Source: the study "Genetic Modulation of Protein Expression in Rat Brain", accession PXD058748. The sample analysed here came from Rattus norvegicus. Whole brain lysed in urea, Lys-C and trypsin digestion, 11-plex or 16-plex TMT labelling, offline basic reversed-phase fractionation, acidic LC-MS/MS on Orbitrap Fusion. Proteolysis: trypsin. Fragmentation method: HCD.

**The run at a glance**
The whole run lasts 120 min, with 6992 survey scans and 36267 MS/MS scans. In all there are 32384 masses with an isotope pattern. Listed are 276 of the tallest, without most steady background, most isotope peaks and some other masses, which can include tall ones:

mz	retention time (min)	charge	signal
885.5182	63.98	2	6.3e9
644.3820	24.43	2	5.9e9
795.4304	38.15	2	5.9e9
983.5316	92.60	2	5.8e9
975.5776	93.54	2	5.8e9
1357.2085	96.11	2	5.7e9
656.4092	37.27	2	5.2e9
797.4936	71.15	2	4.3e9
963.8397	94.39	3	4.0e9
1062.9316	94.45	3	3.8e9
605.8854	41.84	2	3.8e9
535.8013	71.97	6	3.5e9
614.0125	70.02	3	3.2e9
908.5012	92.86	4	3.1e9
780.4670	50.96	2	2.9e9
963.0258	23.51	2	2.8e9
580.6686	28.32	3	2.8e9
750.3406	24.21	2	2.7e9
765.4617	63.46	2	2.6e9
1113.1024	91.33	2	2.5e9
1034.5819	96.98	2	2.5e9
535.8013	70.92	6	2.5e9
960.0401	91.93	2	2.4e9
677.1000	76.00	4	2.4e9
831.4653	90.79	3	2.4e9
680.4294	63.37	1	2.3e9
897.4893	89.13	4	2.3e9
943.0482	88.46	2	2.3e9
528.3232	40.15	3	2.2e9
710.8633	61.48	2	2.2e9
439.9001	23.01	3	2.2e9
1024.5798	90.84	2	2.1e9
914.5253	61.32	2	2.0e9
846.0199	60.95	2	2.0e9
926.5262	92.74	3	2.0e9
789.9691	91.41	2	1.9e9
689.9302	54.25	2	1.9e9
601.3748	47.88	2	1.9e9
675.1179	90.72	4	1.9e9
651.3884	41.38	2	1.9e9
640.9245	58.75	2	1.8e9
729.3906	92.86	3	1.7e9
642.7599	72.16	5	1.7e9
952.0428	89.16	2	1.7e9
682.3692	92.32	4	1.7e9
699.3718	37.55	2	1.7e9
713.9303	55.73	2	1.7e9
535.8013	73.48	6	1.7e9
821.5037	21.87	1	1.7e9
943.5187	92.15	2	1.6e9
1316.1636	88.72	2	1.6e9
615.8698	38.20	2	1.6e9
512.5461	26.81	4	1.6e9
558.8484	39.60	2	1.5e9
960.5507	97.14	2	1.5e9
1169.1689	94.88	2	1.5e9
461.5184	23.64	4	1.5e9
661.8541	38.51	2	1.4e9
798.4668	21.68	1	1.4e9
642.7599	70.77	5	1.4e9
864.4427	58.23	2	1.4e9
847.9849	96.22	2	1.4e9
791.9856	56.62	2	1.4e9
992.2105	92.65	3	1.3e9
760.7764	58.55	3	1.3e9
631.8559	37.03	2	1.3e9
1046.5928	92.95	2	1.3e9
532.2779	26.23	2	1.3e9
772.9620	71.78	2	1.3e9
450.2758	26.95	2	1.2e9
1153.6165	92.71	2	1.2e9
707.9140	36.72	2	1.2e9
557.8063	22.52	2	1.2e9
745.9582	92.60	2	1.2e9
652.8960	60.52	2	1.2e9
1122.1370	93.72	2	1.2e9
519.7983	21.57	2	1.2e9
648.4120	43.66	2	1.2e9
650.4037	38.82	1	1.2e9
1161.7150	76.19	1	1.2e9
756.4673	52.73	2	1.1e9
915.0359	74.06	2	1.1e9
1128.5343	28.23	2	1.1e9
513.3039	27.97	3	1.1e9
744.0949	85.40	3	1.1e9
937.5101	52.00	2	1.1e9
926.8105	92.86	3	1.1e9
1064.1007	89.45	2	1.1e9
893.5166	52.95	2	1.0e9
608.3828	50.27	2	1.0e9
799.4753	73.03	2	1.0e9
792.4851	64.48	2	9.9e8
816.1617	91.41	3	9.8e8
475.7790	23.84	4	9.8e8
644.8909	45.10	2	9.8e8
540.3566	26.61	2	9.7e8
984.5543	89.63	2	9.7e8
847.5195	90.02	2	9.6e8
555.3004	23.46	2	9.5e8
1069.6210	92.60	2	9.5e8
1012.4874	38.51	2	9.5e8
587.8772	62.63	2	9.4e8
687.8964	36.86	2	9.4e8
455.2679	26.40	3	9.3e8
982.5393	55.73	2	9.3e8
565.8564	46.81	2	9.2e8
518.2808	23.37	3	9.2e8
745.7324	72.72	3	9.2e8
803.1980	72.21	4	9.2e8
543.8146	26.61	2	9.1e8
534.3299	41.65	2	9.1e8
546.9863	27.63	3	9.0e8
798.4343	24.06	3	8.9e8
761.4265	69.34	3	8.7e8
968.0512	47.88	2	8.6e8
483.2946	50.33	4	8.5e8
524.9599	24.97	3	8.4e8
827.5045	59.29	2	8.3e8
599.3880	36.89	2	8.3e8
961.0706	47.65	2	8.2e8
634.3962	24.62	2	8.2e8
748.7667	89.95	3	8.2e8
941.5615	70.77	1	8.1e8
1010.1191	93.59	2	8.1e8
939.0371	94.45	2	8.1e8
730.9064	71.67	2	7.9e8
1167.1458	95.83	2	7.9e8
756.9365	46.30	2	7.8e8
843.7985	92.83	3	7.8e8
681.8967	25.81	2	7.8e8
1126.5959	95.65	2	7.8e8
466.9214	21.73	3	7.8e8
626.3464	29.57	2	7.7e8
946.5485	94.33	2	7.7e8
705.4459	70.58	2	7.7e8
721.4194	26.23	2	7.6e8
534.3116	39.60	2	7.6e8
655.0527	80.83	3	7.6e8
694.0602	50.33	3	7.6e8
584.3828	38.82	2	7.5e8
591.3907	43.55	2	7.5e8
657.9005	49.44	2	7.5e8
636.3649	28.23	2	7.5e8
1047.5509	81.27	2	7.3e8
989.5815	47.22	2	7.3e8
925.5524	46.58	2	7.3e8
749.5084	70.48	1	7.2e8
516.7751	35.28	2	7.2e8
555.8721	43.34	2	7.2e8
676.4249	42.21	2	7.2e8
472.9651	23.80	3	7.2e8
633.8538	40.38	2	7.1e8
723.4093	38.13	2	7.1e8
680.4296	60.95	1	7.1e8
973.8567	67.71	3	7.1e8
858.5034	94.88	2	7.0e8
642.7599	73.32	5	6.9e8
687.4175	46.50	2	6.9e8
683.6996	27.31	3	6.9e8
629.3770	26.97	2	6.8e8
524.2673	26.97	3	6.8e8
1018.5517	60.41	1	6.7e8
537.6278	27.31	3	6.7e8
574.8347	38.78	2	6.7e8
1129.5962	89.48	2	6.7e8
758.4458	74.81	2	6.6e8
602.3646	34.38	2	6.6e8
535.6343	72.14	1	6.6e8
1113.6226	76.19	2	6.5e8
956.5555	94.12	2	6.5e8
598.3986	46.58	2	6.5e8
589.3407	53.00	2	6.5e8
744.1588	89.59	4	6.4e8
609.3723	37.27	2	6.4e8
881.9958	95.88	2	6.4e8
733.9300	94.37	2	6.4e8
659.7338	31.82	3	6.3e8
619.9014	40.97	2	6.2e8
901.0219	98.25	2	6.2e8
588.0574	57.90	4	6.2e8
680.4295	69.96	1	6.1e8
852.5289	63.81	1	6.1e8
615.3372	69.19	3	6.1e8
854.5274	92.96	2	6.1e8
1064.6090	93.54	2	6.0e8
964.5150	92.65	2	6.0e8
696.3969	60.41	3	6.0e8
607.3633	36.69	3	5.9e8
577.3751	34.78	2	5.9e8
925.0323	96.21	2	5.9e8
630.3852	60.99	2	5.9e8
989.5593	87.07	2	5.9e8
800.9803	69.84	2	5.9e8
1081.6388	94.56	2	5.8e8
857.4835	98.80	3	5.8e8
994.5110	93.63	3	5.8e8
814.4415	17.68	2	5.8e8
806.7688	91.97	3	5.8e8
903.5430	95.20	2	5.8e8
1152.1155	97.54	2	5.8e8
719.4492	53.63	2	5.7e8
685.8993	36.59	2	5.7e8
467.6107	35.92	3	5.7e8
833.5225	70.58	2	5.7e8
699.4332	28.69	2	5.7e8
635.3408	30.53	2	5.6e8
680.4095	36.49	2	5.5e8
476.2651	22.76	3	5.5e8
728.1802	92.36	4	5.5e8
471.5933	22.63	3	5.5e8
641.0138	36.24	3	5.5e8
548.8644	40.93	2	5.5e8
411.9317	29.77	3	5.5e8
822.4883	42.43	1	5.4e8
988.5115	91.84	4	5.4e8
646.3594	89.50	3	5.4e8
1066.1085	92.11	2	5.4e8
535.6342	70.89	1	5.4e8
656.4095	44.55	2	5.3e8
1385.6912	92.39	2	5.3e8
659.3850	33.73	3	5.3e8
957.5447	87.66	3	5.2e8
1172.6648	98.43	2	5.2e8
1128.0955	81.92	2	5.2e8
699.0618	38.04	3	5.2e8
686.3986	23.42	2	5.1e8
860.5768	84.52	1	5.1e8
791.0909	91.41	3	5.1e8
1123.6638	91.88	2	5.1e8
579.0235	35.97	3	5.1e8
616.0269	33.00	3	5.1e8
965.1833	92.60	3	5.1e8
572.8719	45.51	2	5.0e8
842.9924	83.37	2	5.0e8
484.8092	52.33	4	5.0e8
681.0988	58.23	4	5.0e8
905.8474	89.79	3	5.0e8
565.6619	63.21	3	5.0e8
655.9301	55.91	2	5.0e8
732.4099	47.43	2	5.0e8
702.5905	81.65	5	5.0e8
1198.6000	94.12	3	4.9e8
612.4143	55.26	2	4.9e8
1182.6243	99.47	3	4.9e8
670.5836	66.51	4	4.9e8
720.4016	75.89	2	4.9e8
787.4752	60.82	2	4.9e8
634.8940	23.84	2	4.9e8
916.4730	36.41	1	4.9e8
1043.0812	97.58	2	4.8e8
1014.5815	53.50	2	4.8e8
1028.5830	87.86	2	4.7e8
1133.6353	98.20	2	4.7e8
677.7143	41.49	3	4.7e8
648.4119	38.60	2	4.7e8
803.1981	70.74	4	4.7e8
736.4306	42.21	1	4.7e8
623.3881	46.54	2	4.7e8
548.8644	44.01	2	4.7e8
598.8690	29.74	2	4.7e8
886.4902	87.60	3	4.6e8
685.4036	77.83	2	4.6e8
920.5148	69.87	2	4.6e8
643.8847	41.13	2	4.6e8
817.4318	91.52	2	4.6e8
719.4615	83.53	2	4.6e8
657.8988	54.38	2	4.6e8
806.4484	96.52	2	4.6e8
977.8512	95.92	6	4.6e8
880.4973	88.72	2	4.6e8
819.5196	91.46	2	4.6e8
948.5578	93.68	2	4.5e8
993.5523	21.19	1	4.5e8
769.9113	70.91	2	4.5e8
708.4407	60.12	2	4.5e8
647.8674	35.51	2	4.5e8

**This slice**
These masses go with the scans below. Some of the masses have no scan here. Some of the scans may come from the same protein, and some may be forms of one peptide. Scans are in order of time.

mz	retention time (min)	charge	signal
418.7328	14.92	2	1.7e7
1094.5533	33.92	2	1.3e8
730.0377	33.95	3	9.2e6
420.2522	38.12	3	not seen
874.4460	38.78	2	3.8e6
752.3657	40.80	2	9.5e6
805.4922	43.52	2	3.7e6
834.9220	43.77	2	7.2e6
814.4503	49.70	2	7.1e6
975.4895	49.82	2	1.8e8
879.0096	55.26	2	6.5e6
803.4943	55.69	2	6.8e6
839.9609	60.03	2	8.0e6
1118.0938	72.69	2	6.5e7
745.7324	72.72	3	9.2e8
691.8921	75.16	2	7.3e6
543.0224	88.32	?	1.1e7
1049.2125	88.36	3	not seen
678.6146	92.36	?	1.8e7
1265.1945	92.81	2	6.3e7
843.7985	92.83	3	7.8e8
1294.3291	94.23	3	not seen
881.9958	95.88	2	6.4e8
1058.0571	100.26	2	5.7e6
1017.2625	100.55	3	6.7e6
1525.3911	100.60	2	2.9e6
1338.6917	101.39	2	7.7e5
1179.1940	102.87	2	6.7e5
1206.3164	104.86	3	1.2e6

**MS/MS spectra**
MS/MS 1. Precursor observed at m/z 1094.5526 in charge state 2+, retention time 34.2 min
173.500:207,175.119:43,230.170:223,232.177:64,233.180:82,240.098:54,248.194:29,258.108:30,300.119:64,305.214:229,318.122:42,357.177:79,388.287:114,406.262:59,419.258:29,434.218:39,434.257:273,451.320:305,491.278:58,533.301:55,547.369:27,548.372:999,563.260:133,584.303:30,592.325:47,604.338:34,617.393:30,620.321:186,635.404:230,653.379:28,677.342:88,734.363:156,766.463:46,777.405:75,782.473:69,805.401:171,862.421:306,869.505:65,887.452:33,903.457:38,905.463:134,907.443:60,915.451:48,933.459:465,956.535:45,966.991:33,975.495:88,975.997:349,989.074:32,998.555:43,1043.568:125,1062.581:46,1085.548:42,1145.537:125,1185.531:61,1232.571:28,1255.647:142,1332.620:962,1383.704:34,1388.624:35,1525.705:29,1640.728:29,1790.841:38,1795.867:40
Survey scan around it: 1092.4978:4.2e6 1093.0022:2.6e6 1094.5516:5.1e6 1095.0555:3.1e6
Peptide candidates:
* (tmtpro)-EGEGGAGAPDSSSFSPK(tmtpro) (0.99)
Explained peaks:
internal-PDS: 300.12
whole tag: 305.21
a1: 406.26
b1: 434.26
y1: 451.32
b2: 491.28
y2: 548.37
a3: 592.33
y3-H2O: 617.39
b3: 620.32
y3: 635.40
b4: 677.34
b5: 734.36
a6: 777.41
y4: 782.47
b6: 805.40
b7: 862.42
y5: 869.51
a8: 905.46
b8-H2O: 915.45
b8: 933.46
y6: 956.54
y7: 1043.57
prec-H2O++: 1085.55
b10: 1145.54
b11: 1232.57
y9: 1255.65
y11: 1383.70
b13-H2O: 1388.62
b15: 1640.73

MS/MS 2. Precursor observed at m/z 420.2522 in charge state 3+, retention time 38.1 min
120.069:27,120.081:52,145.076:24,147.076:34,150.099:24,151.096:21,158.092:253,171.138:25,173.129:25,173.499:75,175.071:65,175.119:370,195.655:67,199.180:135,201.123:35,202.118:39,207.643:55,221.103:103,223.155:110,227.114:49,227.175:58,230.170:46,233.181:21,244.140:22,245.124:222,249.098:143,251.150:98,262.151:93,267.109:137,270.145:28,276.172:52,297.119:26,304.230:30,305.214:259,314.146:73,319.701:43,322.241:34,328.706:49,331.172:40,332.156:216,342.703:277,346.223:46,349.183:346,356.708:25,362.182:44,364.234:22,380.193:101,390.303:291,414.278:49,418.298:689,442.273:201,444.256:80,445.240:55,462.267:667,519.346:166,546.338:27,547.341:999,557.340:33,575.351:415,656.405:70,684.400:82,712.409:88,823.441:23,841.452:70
Peptide candidates:
* (tmtpro)-IEHLISSR (0.99)
Explained peaks:
internal-SS-CO: 147.08
y1-NH3: 158.09
internal-IS-CO: 173.13
internal-SS: 175.07
y1: 175.12
internal-LI-CO: 199.18
internal-IS: 201.12
internal-HL-CO: 223.16
internal-LI: 227.18
y2-H2O: 244.14
y2-NH3: 245.12
internal-EH-H2O: 249.10
internal-HL: 251.15
y2: 262.15
internal-EH: 267.11
whole tag: 305.21
y3-H2O: 331.17
y3-NH3: 332.16
b3++: 342.70
y3: 349.18
y6++: 356.71
internal-EHL-H2O: 362.18
internal-HLI: 364.23
internal-EHL: 380.19
a1: 390.30
b1: 418.30
y4-H2O: 444.26
y4-NH3: 445.24
y4: 462.27
a2: 519.35
b2: 547.34
y5-H2O: 557.34
y5: 575.35
a3: 656.41
b3: 684.40
y6: 712.41
y7-H2O: 823.44
y7: 841.45

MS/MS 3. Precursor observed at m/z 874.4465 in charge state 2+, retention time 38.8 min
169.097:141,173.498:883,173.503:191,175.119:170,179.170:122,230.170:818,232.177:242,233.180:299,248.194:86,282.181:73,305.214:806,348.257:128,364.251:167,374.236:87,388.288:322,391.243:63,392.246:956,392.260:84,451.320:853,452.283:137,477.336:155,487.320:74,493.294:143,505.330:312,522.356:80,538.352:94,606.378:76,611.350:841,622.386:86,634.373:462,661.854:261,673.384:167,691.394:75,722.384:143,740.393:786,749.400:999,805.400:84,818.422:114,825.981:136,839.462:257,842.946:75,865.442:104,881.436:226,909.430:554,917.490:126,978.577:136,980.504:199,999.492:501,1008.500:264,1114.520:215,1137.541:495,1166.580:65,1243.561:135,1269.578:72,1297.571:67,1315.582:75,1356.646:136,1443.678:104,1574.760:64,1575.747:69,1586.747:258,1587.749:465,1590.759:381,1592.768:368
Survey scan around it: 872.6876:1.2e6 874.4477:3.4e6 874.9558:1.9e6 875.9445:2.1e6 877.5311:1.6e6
Peptide candidates:
* (tmtpro)-SLEDC(cam)VEC(cam)K(tmtpro) (0.99)
Explained peaks:
whole tag: 305.21
a1: 364.25
b1: 392.25
y1: 451.32
a2: 477.34
b2-H2O: 487.32
b2: 505.33
a3: 606.38
y2: 611.35
b3: 634.37
y3-H2O: 722.38
y3: 740.39
b4: 749.40
y4: 839.46
prec-H2O++: 865.44
a5: 881.44
b5: 909.43
a6: 980.50
y5: 999.49
b6: 1008.50
y6: 1114.52
b7: 1137.54
y7: 1243.56
a8: 1269.58
b8: 1297.57
y8: 1356.65

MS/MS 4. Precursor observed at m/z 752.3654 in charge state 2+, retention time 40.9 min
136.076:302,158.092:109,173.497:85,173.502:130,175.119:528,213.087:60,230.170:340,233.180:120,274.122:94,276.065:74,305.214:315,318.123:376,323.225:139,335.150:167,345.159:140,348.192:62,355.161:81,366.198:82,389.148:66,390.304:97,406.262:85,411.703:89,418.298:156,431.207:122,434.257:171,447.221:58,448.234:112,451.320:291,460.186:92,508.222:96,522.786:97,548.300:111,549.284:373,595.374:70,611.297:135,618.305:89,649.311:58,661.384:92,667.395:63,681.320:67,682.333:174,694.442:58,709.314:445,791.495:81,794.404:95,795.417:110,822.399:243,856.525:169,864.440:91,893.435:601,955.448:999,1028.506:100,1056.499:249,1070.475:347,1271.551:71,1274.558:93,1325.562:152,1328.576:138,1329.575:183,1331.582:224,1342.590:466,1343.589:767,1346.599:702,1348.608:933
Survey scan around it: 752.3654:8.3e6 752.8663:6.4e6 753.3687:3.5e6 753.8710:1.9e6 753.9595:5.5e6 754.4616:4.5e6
Peptide candidates:
* (tmtpro)-EDC(cam)IAYIC(cam)R (0.99)
Explained peaks:
imm Y: 136.08
y1-NH3: 158.09
y1: 175.12
internal-C(cam)I: 274.12
internal-DC(cam): 276.07
whole tag: 305.21
y2-NH3: 318.12
y2: 335.15
internal-C(cam)IA: 345.16
internal-IAY: 348.19
internal-DC(cam)I: 389.15
a1: 406.26
y3-NH3: 431.21
b1: 434.26
y3: 448.23
internal-DC(cam)IA: 460.19
internal-C(cam)IAY: 508.22
b2: 549.28
y4: 611.30
a3: 681.32
y5: 682.33
b3: 709.31
a4: 794.40
y6: 795.42
b4: 822.40
b5: 893.44
y7: 955.45
a6: 1028.51
b6: 1056.50
y8: 1070.48

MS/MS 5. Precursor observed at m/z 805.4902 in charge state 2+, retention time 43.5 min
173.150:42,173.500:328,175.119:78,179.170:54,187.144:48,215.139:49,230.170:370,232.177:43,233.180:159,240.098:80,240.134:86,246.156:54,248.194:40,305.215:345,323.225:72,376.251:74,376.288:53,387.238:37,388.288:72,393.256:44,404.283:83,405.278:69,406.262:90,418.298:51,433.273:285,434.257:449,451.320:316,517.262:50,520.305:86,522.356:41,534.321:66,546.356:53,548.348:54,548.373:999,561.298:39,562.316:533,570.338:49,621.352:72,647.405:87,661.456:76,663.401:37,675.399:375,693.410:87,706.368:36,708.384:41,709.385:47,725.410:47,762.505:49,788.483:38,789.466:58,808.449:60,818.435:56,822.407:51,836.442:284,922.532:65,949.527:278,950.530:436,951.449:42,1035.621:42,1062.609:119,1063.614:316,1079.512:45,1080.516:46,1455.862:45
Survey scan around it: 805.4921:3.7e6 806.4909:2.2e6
Peptide candidates:
* (tmtpro)-QSTSQLIPK(tmtpro) (0.99)
Explained peaks:
whole tag: 305.22
a1: 405.28
b1: 433.27
y1: 451.32
b2: 520.31
y2: 548.37
b3: 621.35
y3: 661.46
b4: 708.38
a5: 808.45
b5-H2O: 818.44
b5: 836.44
b6: 949.53
b7: 1062.61

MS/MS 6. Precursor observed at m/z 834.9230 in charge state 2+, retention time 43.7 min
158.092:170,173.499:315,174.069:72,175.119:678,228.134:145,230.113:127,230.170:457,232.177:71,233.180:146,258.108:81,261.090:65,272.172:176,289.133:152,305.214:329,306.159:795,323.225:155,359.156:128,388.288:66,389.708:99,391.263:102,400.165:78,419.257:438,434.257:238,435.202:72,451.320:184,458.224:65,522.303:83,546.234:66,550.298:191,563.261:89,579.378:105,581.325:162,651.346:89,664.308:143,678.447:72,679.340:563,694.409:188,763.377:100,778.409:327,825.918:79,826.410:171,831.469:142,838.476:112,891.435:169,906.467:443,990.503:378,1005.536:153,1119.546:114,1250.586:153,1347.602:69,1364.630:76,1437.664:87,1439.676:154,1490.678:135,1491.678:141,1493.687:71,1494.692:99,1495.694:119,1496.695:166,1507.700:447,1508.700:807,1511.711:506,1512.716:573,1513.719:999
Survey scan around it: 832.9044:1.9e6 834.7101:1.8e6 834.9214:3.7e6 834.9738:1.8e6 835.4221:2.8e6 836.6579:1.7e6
Peptide candidates:
* (tmtpro)-NMEVQVTQEMR (0.99)
Explained peaks:
y1-NH3: 158.09
y1: 175.12
internal-VQ: 228.13
internal-TQ: 230.11
internal-QE: 258.11
internal-ME: 261.09
y2-NH3: 289.13
whole tag: 305.21
y2: 306.16
internal-TQE: 359.16
a1: 391.26
b1: 419.26
y3: 435.20
internal-VTQE: 458.22
a2: 522.30
y4-NH3: 546.23
b2: 550.30
y4: 563.26
a3: 651.35
y5: 664.31
b3: 679.34
y6: 763.38
b4: 778.41
prec-H2O++: 825.92
prec-NH3++: 826.41
y7: 891.44
b5: 906.47
y8: 990.50
b6: 1005.54
y9: 1119.55
y10: 1250.59

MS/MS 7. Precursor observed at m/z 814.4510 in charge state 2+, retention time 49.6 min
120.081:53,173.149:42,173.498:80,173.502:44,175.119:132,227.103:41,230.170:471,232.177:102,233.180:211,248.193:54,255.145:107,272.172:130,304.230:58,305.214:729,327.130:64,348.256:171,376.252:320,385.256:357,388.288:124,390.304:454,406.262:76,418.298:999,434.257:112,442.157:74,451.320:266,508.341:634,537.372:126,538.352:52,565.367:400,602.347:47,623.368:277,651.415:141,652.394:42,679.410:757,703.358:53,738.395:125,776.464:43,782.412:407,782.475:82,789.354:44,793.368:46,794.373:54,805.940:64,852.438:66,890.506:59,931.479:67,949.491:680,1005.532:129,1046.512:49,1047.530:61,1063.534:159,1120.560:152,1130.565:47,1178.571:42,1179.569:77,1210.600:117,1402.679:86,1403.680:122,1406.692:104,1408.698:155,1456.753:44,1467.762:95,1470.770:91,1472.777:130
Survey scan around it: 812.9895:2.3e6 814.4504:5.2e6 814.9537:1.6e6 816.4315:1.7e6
Peptide candidates:
* (tmtpro)-LFNPNDDGK(tmtpro) (0.99)
Explained peaks:
imm F: 120.08
whole tag: 305.21
internal-PND: 327.13
a1: 390.30
b1: 418.30
internal-PNDD: 442.16
y1: 451.32
y2: 508.34
a2: 537.37
b2: 565.37
y3: 623.37
a3: 651.42
b3: 679.41
y4: 738.40
b4: 776.46
prec-NH3++: 805.94
y5: 852.44
b5: 890.51
y6-H2O: 931.48
y6: 949.49
b6: 1005.53
y7-NH3: 1046.51
y7: 1063.53
b7: 1120.56
y8: 1210.60

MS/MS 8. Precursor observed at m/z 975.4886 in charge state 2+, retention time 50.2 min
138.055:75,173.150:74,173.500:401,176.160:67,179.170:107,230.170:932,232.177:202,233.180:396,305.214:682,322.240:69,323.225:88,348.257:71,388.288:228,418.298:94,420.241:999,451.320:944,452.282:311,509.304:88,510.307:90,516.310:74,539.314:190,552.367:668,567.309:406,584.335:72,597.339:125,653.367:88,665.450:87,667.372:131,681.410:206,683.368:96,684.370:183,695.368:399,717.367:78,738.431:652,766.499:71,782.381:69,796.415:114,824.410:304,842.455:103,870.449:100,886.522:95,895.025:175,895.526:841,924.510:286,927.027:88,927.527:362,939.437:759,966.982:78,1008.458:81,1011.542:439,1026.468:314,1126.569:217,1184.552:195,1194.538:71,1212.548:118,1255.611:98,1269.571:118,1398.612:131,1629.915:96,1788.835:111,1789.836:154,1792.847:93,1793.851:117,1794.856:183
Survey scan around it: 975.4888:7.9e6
Peptide candidates:
* (tmtpro)-DFQEDSWGETK(tmtpro) (0.99)
Explained peaks:
whole tag: 305.21
b1: 420.24
y1: 451.32
a2: 539.31
y2: 552.37
b2: 567.31
a3: 667.37
y3: 681.41
b3: 695.37
y4: 738.43
a4: 796.42
b4: 824.41
y5: 924.51
b5: 939.44
prec-NH3++: 966.98
b6-H2O: 1008.46
y6: 1011.54
b6: 1026.47
y7: 1126.57
a7: 1184.55
b7-H2O: 1194.54
b7: 1212.55
y8: 1255.61
b8: 1269.57
b9: 1398.61

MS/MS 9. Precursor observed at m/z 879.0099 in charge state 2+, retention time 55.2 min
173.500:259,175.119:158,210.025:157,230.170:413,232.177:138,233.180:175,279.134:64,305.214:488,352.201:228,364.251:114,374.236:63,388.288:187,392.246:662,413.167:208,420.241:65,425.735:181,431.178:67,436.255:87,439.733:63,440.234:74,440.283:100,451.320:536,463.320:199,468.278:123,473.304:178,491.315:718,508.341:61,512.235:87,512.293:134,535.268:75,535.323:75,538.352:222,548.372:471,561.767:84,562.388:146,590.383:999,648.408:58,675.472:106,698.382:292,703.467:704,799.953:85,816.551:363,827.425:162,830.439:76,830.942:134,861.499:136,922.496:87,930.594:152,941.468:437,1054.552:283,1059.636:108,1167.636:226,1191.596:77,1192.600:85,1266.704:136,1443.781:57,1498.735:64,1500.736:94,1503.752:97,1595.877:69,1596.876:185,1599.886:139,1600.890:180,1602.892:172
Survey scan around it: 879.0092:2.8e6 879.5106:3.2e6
Peptide candidates:
* (tmtpro)-SVVLLNEC(cam)SK(tmtpro) (0.99)
Explained peaks:
whole tag: 305.21
a1: 364.25
b1: 392.25
internal-VLLN: 440.28
y1: 451.32
a2: 463.32
b2-H2O: 473.30
b2: 491.32
y2: 538.35
a3: 562.39
b3: 590.38
a4: 675.47
y3: 698.38
b4: 703.47
b5: 816.55
y4: 827.43
b6: 930.59
y5: 941.47
y6: 1054.55
b7: 1059.64
y7: 1167.64
y8: 1266.70

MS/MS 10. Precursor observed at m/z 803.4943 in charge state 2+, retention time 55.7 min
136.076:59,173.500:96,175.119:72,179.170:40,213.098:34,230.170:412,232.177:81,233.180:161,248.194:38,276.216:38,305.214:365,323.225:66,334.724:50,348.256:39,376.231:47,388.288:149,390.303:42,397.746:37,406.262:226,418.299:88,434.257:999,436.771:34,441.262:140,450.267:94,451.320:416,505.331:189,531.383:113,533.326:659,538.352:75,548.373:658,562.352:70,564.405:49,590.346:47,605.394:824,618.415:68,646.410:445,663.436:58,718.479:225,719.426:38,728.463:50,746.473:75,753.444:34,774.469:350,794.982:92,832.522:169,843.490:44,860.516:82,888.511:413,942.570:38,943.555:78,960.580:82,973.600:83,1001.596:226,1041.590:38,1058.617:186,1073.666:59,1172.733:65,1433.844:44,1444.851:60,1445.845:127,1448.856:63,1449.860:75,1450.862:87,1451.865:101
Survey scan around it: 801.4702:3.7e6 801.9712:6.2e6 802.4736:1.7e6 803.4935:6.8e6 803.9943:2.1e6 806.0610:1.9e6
Peptide candidates:
* (tmtpro)-EVLQNLGPK(tmtpro) (0.99)
Explained peaks:
whole tag: 305.21
a1: 406.26
b1: 434.26
y1: 451.32
a2: 505.33
b2: 533.33
y2: 548.37
y3: 605.39
a3: 618.42
b3: 646.41
y4: 718.48
a4: 746.47
b4: 774.47
prec-NH3++: 794.98
y5: 832.52
a5: 860.52
b5: 888.51
y6-NH3: 943.56
y6: 960.58
a6: 973.60
b6: 1001.60
b7-NH3: 1041.59
b7: 1058.62
y7: 1073.67
y8: 1172.73

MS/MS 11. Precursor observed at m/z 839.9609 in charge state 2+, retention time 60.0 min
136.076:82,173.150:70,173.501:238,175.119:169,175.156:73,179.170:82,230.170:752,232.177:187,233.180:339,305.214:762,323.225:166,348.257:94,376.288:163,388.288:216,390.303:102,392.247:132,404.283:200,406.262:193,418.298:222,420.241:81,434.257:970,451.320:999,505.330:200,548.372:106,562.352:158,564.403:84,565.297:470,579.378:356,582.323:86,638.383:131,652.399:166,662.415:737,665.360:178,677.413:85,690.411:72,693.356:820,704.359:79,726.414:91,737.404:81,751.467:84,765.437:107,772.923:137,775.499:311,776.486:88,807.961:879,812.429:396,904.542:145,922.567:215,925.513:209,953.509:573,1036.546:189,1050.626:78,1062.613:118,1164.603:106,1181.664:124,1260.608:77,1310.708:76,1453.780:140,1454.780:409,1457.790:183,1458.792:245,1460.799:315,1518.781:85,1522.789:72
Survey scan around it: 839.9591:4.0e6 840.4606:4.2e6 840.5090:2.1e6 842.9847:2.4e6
Peptide candidates:
* (tmtpro)-EMQFLM(ox)QK(tmtpro) (0.99)
Explained peaks:
whole tag: 305.21
a1: 406.26
b1: 434.26
y1: 451.32
y2-NH3: 562.35
b2: 565.30
y2: 579.38
y3-CH4SO: 662.42
a3: 665.36
b3: 693.36
y3: 726.41
y4-CH4SO: 775.50
prec-CH4SO++: 807.96
y5-CH4SO: 922.57
a5: 925.51
b5: 953.51
b6-CH4SO: 1036.55
y6-CH4SO: 1050.63
b7-CH4SO: 1164.60
y7-CH4SO: 1181.66

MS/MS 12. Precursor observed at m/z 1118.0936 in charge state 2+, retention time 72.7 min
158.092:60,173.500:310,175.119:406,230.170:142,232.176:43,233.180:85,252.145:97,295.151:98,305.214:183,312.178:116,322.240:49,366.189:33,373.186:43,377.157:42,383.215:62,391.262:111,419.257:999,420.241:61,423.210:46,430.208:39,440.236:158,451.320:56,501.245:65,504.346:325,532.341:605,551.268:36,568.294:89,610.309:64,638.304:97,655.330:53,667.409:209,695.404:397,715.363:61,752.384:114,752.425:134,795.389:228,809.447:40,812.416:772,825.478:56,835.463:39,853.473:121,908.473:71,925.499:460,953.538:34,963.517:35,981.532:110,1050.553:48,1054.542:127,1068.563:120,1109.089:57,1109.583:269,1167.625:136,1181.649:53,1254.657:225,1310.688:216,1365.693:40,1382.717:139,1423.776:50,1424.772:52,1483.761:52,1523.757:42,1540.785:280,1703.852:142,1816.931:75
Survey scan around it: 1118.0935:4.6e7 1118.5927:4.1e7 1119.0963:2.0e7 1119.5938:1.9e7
Peptide candidates:
* (tmtpro)-NLYGTQSLELPFQGAHR (0.99)
Explained peaks:
y1-NH3: 158.09
y1: 175.12
y2-NH3: 295.15
whole tag: 305.21
y2: 312.18
y3-NH3: 366.19
internal-PFQ: 373.19
y3: 383.22
a1: 391.26
b1: 419.26
y4-NH3: 423.21
internal-PFQG: 430.21
y4: 440.24
internal-PFQGA: 501.25
a2: 504.35
b2: 532.34
y5-NH3: 551.27
y5: 568.29
internal-PFQGAH: 638.30
a3: 667.41
b3: 695.40
y6: 715.36
b4: 752.43
y7-NH3: 795.39
y7: 812.42
a5: 825.48
b5-H2O: 835.46
b5: 853.47
y8-NH3: 908.47
y8: 925.50
a6: 953.54
b6-H2O: 963.52
b6: 981.53
b7-H2O: 1050.55
y9: 1054.54
b7: 1068.56
prec-H2O++: 1109.09
prec-NH3++: 1109.58
y10: 1167.63
b8: 1181.65
y11: 1254.66
b9: 1310.69
y12-NH3: 1365.69
y12: 1382.72
b10: 1423.78
b10 M+1: 1424.77
y13: 1483.76
y14-NH3: 1523.76
y14: 1540.79
y15: 1703.85
y16: 1816.93

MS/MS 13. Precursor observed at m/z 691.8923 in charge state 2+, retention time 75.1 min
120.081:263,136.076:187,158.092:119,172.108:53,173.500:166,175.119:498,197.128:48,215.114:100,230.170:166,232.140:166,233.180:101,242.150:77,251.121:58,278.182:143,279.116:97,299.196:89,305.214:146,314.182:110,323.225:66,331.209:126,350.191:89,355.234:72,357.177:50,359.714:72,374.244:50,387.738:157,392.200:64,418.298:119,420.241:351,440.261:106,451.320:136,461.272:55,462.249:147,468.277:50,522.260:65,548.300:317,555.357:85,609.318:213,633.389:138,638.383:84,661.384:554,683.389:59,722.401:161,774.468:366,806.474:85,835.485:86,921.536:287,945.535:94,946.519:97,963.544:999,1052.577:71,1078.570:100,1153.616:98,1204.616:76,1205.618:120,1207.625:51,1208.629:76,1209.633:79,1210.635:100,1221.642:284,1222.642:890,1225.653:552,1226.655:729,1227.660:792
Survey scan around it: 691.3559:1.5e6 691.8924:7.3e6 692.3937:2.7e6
Peptide candidates:
* (tmtpro)-DQIIFMVGR (0.99)
Explained peaks:
imm F: 120.08
y1-NH3: 158.09
y1: 175.12
y2-NH3: 215.11
y2: 232.14
internal-QI: 242.15
internal-FM-CO: 251.12
internal-FM: 279.12
whole tag: 305.21
y3-NH3: 314.18
y3: 331.21
internal-QII: 355.23
internal-IIF: 374.24
internal-IFM: 392.20
b1: 420.24
y4: 462.25
b2: 548.30
y5: 609.32
a3: 633.39
b3: 661.38
y6: 722.40
b4: 774.47
y7: 835.49
b5: 921.54
y8-NH3: 946.52
y8: 963.54
b6: 1052.58

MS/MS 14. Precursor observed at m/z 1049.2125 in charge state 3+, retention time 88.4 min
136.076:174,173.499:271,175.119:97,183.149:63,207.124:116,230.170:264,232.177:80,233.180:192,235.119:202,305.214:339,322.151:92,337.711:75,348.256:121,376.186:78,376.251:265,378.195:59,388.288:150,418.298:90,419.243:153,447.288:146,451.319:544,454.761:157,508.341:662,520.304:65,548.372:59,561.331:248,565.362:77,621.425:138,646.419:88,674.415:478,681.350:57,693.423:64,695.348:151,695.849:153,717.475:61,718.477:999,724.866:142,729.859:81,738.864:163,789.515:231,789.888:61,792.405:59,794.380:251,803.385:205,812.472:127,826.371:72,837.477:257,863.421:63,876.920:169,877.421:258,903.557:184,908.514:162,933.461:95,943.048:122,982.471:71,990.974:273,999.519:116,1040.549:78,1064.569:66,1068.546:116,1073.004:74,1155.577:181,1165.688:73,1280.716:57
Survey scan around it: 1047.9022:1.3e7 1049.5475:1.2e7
Peptide candidates:
* (tmtpro)-AANLYAC(cam)SPHSEFLDYVNAPIGK(tmtpro) (0.99)
Explained peaks:
imm Y: 136.08
internal-PH-CO: 207.12
internal-PH: 235.12
whole tag: 305.21
internal-SPH: 322.15
a1: 348.26
internal-FLD: 376.19
b1: 376.25
b2: 447.29
y1: 451.32
y2: 508.34
b3: 561.33
y3: 621.43
a4: 646.42
b4: 674.42
b10++: 695.35
b10++ M+1: 695.85
y4: 718.48
b11-H2O++: 729.86
b11++: 738.86
y5: 789.52
b12-H2O++: 794.38
b12++: 803.39
b5: 837.48
b13++: 876.92
b13++ M+1: 877.42
y6: 903.56
b6: 908.51
b14++: 933.46
b15-NH3++: 982.47
b15++: 990.97
a7: 1040.55
b7: 1068.55
b8: 1155.58
y8: 1165.69
y9: 1280.72

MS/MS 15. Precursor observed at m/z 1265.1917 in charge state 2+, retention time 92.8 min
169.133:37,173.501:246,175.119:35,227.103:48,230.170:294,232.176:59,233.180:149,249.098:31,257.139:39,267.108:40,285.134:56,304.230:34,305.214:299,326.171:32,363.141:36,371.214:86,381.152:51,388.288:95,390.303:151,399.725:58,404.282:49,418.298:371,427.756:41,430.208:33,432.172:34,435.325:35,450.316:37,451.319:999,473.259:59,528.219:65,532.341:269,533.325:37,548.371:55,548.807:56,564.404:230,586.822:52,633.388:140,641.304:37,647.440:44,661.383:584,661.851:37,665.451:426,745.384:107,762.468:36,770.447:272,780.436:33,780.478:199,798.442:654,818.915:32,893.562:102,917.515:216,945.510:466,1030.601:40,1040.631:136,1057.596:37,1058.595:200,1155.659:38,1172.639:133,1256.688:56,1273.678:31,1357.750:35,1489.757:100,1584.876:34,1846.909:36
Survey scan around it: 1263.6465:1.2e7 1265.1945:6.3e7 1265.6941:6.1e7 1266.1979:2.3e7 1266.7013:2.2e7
Peptide candidates:
* (tmtpro)-LNEHFLNTTDFLDTIK(tmtpro) (0.99)
Explained peaks:
internal-EH-H2O: 249.10
internal-HF-CO: 257.14
internal-EH: 267.11
internal-HF: 285.13
whole tag: 305.21
internal-NEH-H2O: 363.14
internal-NEH: 381.15
a1: 390.30
b1: 418.30
internal-NTTD: 432.17
y1: 451.32
internal-NEHF: 528.22
b2: 532.34
y2: 564.40
a3: 633.39
y3-H2O: 647.44
b3: 661.38
y3: 665.45
b10++: 745.38
y4-H2O: 762.47
a4: 770.45
b4-H2O: 780.44
y4: 780.48
b4: 798.44
b11++: 818.92
y5: 893.56
a5: 917.52
b5: 945.51
a6: 1030.60
y6: 1040.63
b6: 1058.60
y7: 1155.66
b7: 1172.64
b8: 1273.68
y9: 1357.75
b10: 1489.76
y11: 1584.88

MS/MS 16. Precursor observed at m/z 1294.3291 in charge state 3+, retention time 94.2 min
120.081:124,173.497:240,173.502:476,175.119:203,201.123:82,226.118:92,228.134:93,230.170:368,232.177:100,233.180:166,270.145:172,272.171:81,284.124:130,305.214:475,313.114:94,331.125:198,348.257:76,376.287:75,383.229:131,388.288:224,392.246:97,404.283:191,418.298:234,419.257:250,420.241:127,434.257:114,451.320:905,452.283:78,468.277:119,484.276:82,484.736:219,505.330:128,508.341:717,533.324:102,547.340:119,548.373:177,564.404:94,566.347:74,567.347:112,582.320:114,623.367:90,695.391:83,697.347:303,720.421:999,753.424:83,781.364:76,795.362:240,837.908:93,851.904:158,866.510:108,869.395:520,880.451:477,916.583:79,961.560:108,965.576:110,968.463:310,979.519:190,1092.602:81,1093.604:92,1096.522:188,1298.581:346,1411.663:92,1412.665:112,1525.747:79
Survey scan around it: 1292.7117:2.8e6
Peptide candidates:
* (tmtpro)-NYDGDVQSDILAQGFGSLGLM(ox)TSVLVC(cam)PDGK(tmtpro) (0.99)
Explained peaks:
imm F: 120.08
internal-SL: 201.12
internal-VQ: 228.13
whole tag: 305.21
internal-QSD-H2O: 313.11
internal-QSD: 331.13
b1: 419.26
y1: 451.32
y2: 508.34
b2: 582.32
y3: 623.37
b3: 697.35
y4: 720.42
b5: 869.40
y5: 880.45
b6: 968.46
y6: 979.52
y7: 1092.60
y7 M+1: 1093.60
b7: 1096.52
b9: 1298.58
b10: 1411.66
b10 M+1: 1412.67

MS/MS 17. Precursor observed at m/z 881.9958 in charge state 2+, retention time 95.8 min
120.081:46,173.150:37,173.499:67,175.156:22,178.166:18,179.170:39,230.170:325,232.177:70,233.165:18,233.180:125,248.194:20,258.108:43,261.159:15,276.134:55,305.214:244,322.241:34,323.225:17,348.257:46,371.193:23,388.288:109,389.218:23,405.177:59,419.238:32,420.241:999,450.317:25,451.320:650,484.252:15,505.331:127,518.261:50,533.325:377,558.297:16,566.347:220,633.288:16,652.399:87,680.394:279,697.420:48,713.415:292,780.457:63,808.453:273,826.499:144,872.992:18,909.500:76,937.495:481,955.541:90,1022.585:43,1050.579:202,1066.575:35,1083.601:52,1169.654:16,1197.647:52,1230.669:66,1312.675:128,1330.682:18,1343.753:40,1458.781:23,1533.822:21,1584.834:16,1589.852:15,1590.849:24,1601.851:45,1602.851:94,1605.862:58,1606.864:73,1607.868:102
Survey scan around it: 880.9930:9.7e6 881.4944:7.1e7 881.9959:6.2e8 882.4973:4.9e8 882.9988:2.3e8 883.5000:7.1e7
Peptide candidates:
* (tmtpro)-DIFQEIFDK(tmtpro) (0.99)
Explained peaks:
imm F: 120.08
internal-IF-CO: 233.17
internal-QE: 258.11
internal-IF: 261.16
internal-FQ: 276.13
whole tag: 305.21
internal-QEI: 371.19
internal-IFQ: 389.22
internal-FQE: 405.18
b1: 420.24
y1: 451.32
a2: 505.33
internal-IFQE: 518.26
b2: 533.33
y2: 566.35
a3: 652.40
b3: 680.39
y3: 713.42
a4: 780.46
b4: 808.45
y4: 826.50
prec-H2O++: 872.99
a5: 909.50
b5: 937.50
y5: 955.54
a6: 1022.59
b6: 1050.58
y6-NH3: 1066.58
y6: 1083.60
a7: 1169.65
b7: 1197.65
y7: 1230.67
b8: 1312.68
y8: 1343.75

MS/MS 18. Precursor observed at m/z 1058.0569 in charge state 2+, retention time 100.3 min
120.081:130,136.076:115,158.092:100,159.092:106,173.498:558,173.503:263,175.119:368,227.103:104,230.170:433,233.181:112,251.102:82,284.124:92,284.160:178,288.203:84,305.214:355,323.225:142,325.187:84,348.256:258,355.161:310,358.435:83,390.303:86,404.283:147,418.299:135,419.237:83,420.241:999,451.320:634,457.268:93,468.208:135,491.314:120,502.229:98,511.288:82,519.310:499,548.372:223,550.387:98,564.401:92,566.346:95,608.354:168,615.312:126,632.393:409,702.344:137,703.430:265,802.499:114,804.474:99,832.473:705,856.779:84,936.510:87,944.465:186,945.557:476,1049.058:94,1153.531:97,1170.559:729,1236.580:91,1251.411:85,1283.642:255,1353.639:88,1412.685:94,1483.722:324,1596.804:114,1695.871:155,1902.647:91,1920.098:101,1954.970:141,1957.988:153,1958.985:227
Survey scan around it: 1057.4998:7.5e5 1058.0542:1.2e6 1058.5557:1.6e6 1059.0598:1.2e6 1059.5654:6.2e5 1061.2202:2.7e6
Peptide candidates:
* (tmtpro)-DVLAEIPEQFLSYMR (0.99)
Explained peaks:
imm F: 120.08
imm Y: 136.08
y1-NH3: 158.09
y1: 175.12
internal-PE: 227.10
internal-SY: 251.10
whole tag: 305.21
internal-PEQ: 355.16
b1: 420.24
a2: 491.31
internal-PEQF: 502.23
b2: 519.31
internal-PEQFL: 615.31
b3: 632.39
internal-PEQFLS: 702.34
b4: 703.43
a5: 804.47
b5: 832.47
y7: 944.47
b6: 945.56
prec-H2O++: 1049.06
y9-NH3: 1153.53
y9: 1170.56
y10: 1283.64
y11: 1412.69
y12: 1483.72
y13: 1596.80
y14: 1695.87

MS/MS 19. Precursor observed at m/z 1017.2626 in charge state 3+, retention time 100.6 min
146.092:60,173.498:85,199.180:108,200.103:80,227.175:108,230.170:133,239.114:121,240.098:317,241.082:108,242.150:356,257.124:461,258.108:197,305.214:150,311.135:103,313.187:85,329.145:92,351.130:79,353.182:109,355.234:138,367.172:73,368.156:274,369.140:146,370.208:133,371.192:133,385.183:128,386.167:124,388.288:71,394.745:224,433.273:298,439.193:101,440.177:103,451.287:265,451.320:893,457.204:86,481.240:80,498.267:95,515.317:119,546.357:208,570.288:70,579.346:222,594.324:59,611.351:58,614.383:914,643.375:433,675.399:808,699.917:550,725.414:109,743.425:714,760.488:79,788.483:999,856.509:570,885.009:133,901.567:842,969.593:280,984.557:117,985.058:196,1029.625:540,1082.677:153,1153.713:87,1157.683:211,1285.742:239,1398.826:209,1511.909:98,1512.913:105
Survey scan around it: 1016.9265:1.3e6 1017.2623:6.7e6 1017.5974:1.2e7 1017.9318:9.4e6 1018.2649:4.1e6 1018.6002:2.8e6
Peptide candidates:
* (tmtpro)-QLEILQQQLLQEQALLLEYK(tmtpro) (0.99)
Explained peaks:
internal-IL-CO: 199.18
internal-QA: 200.10
internal-IL: 227.18
internal-QE-H2O: 240.10
internal-LQ: 242.15
internal-QQ: 257.12
internal-QE: 258.11
whole tag: 305.21
internal-EQA-H2O: 311.14
internal-QAL: 313.19
internal-EQA: 329.15
internal-LQE-H2O: 353.18
internal-ILQ: 355.23
internal-QEQ-H2O: 368.16
internal-LQQ: 370.21
internal-LQE: 371.19
internal-QQQ: 385.18
internal-QEQ: 386.17
b1: 433.27
y1: 451.32
internal-QEQA: 457.20
internal-LQQQ: 498.27
b2: 546.36
y2: 614.38
b3: 675.40
y3-H2O: 725.41
y3: 743.43
a4: 760.49
b4: 788.48
y4: 856.51
b5: 901.57
y5: 969.59
b6: 1029.63
y6: 1082.68
y7: 1153.71
b7: 1157.68
b8: 1285.74
b9: 1398.83
b10: 1511.91
b10 M+1: 1512.91

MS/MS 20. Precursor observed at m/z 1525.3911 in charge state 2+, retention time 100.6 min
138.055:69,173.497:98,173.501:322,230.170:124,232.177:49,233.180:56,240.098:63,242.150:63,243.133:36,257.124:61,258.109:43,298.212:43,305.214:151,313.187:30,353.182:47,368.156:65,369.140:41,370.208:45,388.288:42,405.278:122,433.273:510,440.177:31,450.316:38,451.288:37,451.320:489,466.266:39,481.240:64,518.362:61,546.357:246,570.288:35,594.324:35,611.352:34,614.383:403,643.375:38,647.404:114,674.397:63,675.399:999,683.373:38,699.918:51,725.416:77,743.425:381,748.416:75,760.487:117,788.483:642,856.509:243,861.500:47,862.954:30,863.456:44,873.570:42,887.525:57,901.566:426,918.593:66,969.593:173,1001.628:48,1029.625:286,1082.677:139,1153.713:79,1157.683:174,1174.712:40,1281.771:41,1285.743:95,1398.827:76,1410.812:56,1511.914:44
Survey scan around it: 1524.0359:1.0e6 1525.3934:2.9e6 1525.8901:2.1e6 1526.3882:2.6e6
The same neutral mass as scan 19, at another charge and at about the same time. Shared peaks include that scan's b10, y1, y2, y3, y4, y5, y6 and y7.
Peptide candidates:
* (tmtpro)-QLEILQQQLLQEQALLLEYK(tmtpro) (0.99)
Explained peaks:
internal-QE-H2O: 240.10
internal-LQ: 242.15
internal-LE: 243.13
internal-QQ: 257.12
internal-QE: 258.11
internal-ALL: 298.21
whole tag: 305.21
internal-QAL: 313.19
internal-LQQ: 370.21
a1: 405.28
b1: 433.27
y1: 451.32
a2: 518.36
b2: 546.36
y2: 614.38
a3: 647.40
b3: 675.40
y3-H2O: 725.42
y3: 743.43
a4: 760.49
b4: 788.48
y4: 856.51
a5: 873.57
b5: 901.57
y5: 969.59
a6: 1001.63
b6: 1029.63
y6: 1082.68
y7: 1153.71
b7: 1157.68
y8: 1281.77
b8: 1285.74
b9: 1398.83
y9: 1410.81
b10: 1511.91

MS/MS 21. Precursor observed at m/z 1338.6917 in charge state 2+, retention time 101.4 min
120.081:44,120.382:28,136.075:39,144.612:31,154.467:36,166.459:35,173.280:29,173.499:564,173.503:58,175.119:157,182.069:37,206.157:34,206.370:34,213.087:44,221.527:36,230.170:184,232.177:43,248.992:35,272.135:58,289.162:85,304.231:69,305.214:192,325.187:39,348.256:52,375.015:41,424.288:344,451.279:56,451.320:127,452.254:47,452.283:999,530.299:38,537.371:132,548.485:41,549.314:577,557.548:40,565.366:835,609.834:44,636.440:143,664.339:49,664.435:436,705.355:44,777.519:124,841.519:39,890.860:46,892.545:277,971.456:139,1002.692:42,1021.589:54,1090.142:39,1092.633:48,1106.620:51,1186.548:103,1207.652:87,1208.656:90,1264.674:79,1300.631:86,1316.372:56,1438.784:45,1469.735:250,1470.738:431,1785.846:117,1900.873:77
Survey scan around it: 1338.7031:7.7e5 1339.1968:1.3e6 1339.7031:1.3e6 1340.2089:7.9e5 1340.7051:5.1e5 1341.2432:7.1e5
Peptide candidates:
* (tmtpro)-FLVLDEADGLLSQGYSDFINR (0.99)
Explained peaks:
imm F: 120.08
imm Y: 136.08
y1: 175.12
y2-NH3: 272.14
y2: 289.16
whole tag: 305.21
a1: 424.29
b1: 452.28
a2: 537.37
y4: 549.31
b2: 565.37
a3: 636.44
y5: 664.34
b3: 664.44
b4: 777.52
b5: 892.55
y8: 971.46
b6: 1021.59
b7: 1092.63
y10: 1186.55
b8: 1207.65
b8 M+1: 1208.66
b9: 1264.67
y13: 1469.74
y13 M+1: 1470.74

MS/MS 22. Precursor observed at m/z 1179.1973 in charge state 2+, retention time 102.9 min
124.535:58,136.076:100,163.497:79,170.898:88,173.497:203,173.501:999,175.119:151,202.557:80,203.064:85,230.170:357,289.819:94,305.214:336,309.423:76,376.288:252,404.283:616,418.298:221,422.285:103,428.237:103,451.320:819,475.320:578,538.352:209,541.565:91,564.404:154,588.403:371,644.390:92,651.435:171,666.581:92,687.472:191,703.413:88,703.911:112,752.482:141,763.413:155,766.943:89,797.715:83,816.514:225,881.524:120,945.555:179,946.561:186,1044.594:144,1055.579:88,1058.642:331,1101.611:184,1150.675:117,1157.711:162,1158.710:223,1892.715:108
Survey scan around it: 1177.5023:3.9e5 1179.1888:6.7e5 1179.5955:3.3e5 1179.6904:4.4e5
Peptide candidates:
* (tmtpro)-VAIVEELVVGYETSLK(tmtpro) (0.99)
Explained peaks:
imm Y: 136.08
whole tag: 305.21
a1: 376.29
b1: 404.28
y1: 451.32
b2: 475.32
y2: 564.40
b3: 588.40
y3: 651.44
b4: 687.47
y4: 752.48
b5: 816.51
y5: 881.52
b6: 945.56
b6 M+1: 946.56
y6: 1044.59
b7: 1058.64
y7: 1101.61
b8: 1157.71
b8 M+1: 1158.71

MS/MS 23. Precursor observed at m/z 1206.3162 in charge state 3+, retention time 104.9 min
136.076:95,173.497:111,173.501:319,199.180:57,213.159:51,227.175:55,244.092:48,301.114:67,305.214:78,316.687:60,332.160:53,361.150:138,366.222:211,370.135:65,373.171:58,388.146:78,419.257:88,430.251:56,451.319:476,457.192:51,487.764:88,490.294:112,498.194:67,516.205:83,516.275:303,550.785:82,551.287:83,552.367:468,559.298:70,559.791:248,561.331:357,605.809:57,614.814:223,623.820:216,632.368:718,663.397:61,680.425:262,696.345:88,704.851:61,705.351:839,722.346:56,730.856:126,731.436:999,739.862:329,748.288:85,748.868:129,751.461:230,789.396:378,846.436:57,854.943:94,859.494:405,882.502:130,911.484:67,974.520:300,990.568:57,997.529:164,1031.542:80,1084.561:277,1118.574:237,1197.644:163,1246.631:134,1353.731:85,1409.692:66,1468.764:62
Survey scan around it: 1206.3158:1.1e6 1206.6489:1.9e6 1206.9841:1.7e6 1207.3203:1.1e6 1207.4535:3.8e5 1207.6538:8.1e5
Peptide candidates:
* (tmtpro)-NAAAVQDGSQYSVLLIITDGVISDMAQTK(tmtpro) (0.99)
Explained peaks:
imm Y: 136.08
internal-LL-CO: 199.18
internal-VL: 213.16
internal-LL: 227.18
internal-QD: 244.09
internal-QDG: 301.11
whole tag: 305.21
internal-TDGV: 373.17
internal-QDGS: 388.15
b1: 419.26
y1: 451.32
b2: 490.29
y2: 552.37
b3: 561.33
b4: 632.37
y3-NH3: 663.40
y3: 680.43
b5: 731.44
y4: 751.46
b6: 859.49
y5: 882.50
b7: 974.52
y6: 997.53
b8: 1031.54
y7: 1084.56
b9: 1118.57
y8: 1197.64
b10: 1246.63
y10: 1353.73
b11: 1409.69
y11: 1468.76

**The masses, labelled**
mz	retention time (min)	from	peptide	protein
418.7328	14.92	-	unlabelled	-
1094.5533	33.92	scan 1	(tmtpro)-EGEGGAGAPDSSSFSPK(tmtpro)	Map1a
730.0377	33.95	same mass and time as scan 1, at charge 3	(tmtpro)-EGEGGAGAPDSSSFSPK(tmtpro)	Map1a
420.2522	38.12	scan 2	(tmtpro)-IEHLISSR	Arhgap35
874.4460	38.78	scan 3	(tmtpro)-SLEDC(cam)VEC(cam)K(tmtpro)	Arhgap35
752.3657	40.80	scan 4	(tmtpro)-EDC(cam)IAYIC(cam)R	Mink1
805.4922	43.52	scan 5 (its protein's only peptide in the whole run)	(tmtpro)-QSTSQLIPK(tmtpro)	Sos1 (rests on one peptide)
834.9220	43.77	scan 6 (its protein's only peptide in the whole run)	(tmtpro)-NMEVQVTQEMR	Mapk8ip3 (rests on one peptide)
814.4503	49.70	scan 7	(tmtpro)-LFNPNDDGK(tmtpro)	Naa15
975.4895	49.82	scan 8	(tmtpro)-DFQEDSWGETK(tmtpro)	Map1a
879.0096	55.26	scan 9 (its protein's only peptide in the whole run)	(tmtpro)-SVVLLNEC(cam)SK(tmtpro)	Fastkd2 (rests on one peptide)
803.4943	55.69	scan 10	(tmtpro)-EVLQNLGPK(tmtpro)	Dpysl3 (or a close relative)
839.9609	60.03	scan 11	(tmtpro)-EMQFLM(ox)QK(tmtpro)	Map1a
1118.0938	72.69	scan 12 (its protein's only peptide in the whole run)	(tmtpro)-NLYGTQSLELPFQGAHR	Mag (rests on one peptide)
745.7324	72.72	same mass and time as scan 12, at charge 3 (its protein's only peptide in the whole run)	(tmtpro)-NLYGTQSLELPFQGAHR	Mag (rests on one peptide)
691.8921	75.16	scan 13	(tmtpro)-DQIIFMVGR	Braf (or a close relative)
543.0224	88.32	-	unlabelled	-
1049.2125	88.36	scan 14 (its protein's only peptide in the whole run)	(tmtpro)-AANLYAC(cam)SPHSEFLDYVNAPIGK(tmtpro)	Adhfe1 (rests on one peptide)
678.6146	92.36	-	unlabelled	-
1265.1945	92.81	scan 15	(tmtpro)-LNEHFLNTTDFLDTIK(tmtpro)	Idh2
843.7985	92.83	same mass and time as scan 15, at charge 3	(tmtpro)-LNEHFLNTTDFLDTIK(tmtpro)	Idh2
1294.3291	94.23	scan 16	(tmtpro)-NYDGDVQSDILAQGFGSLGLM(ox)TSVLVC(cam)PDGK(tmtpro)	Idh2
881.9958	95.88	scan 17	(tmtpro)-DIFQEIFDK(tmtpro)	Idh2
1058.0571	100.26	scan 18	(tmtpro)-DVLAEIPEQFLSYMR	a variant or close relative of Cpne9
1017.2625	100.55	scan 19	(tmtpro)-QLEILQQQLLQEQALLLEYK(tmtpro)	Mink1
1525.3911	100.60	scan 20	(tmtpro)-QLEILQQQLLQEQALLLEYK(tmtpro)	Mink1
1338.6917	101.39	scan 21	(tmtpro)-FLVLDEADGLLSQGYSDFINR	Ddx1
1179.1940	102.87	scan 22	(tmtpro)-VAIVEELVVGYETSLK(tmtpro)	Naa15
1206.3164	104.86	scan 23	(tmtpro)-NAAAVQDGSQYSVLLIITDGVISDMAQTK(tmtpro)	a variant or close relative of Cpne9

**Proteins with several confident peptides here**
- Scans 1, 8 and 11: 3 peptides of Microtubule-associated protein 1A (Map1a, P34926). These scans cover residues 211-218, 1017-1027 and 1883-1899 of its 2774 residues.
- Scans 2 and 3: 2 peptides of Rho GTPase-activating protein 35 (Arhgap35, P81128). These scans cover residues 82-90 and 570-577 of its 1499 residues.
- Scans 4, 19 and 20: 2 peptides of non-specific serine/threonine protein kinase (Mink1, A0A0G2JV77). These scans cover residues 127-135 and 462-481 of its 1376 residues.
- Scans 7 and 22: 2 peptides of N(alpha)-acetyltransferase 15, NatA auxiliary subunit (Naa15, D3ZD89). These scans cover residues 339-354 and 358-366 of its 865 residues.
- Scans 15, 16 and 17: 3 peptides of Isocitrate dehydrogenase [NADP], mitochondrial (Idh2, P56574). These scans cover residues 264-272, 310-340 and 427-442 of its 452 residues.
- Scans 18 and 23: 2 peptides of Copine-9 (Cpne9, Q5BJS7) or of its close relatives.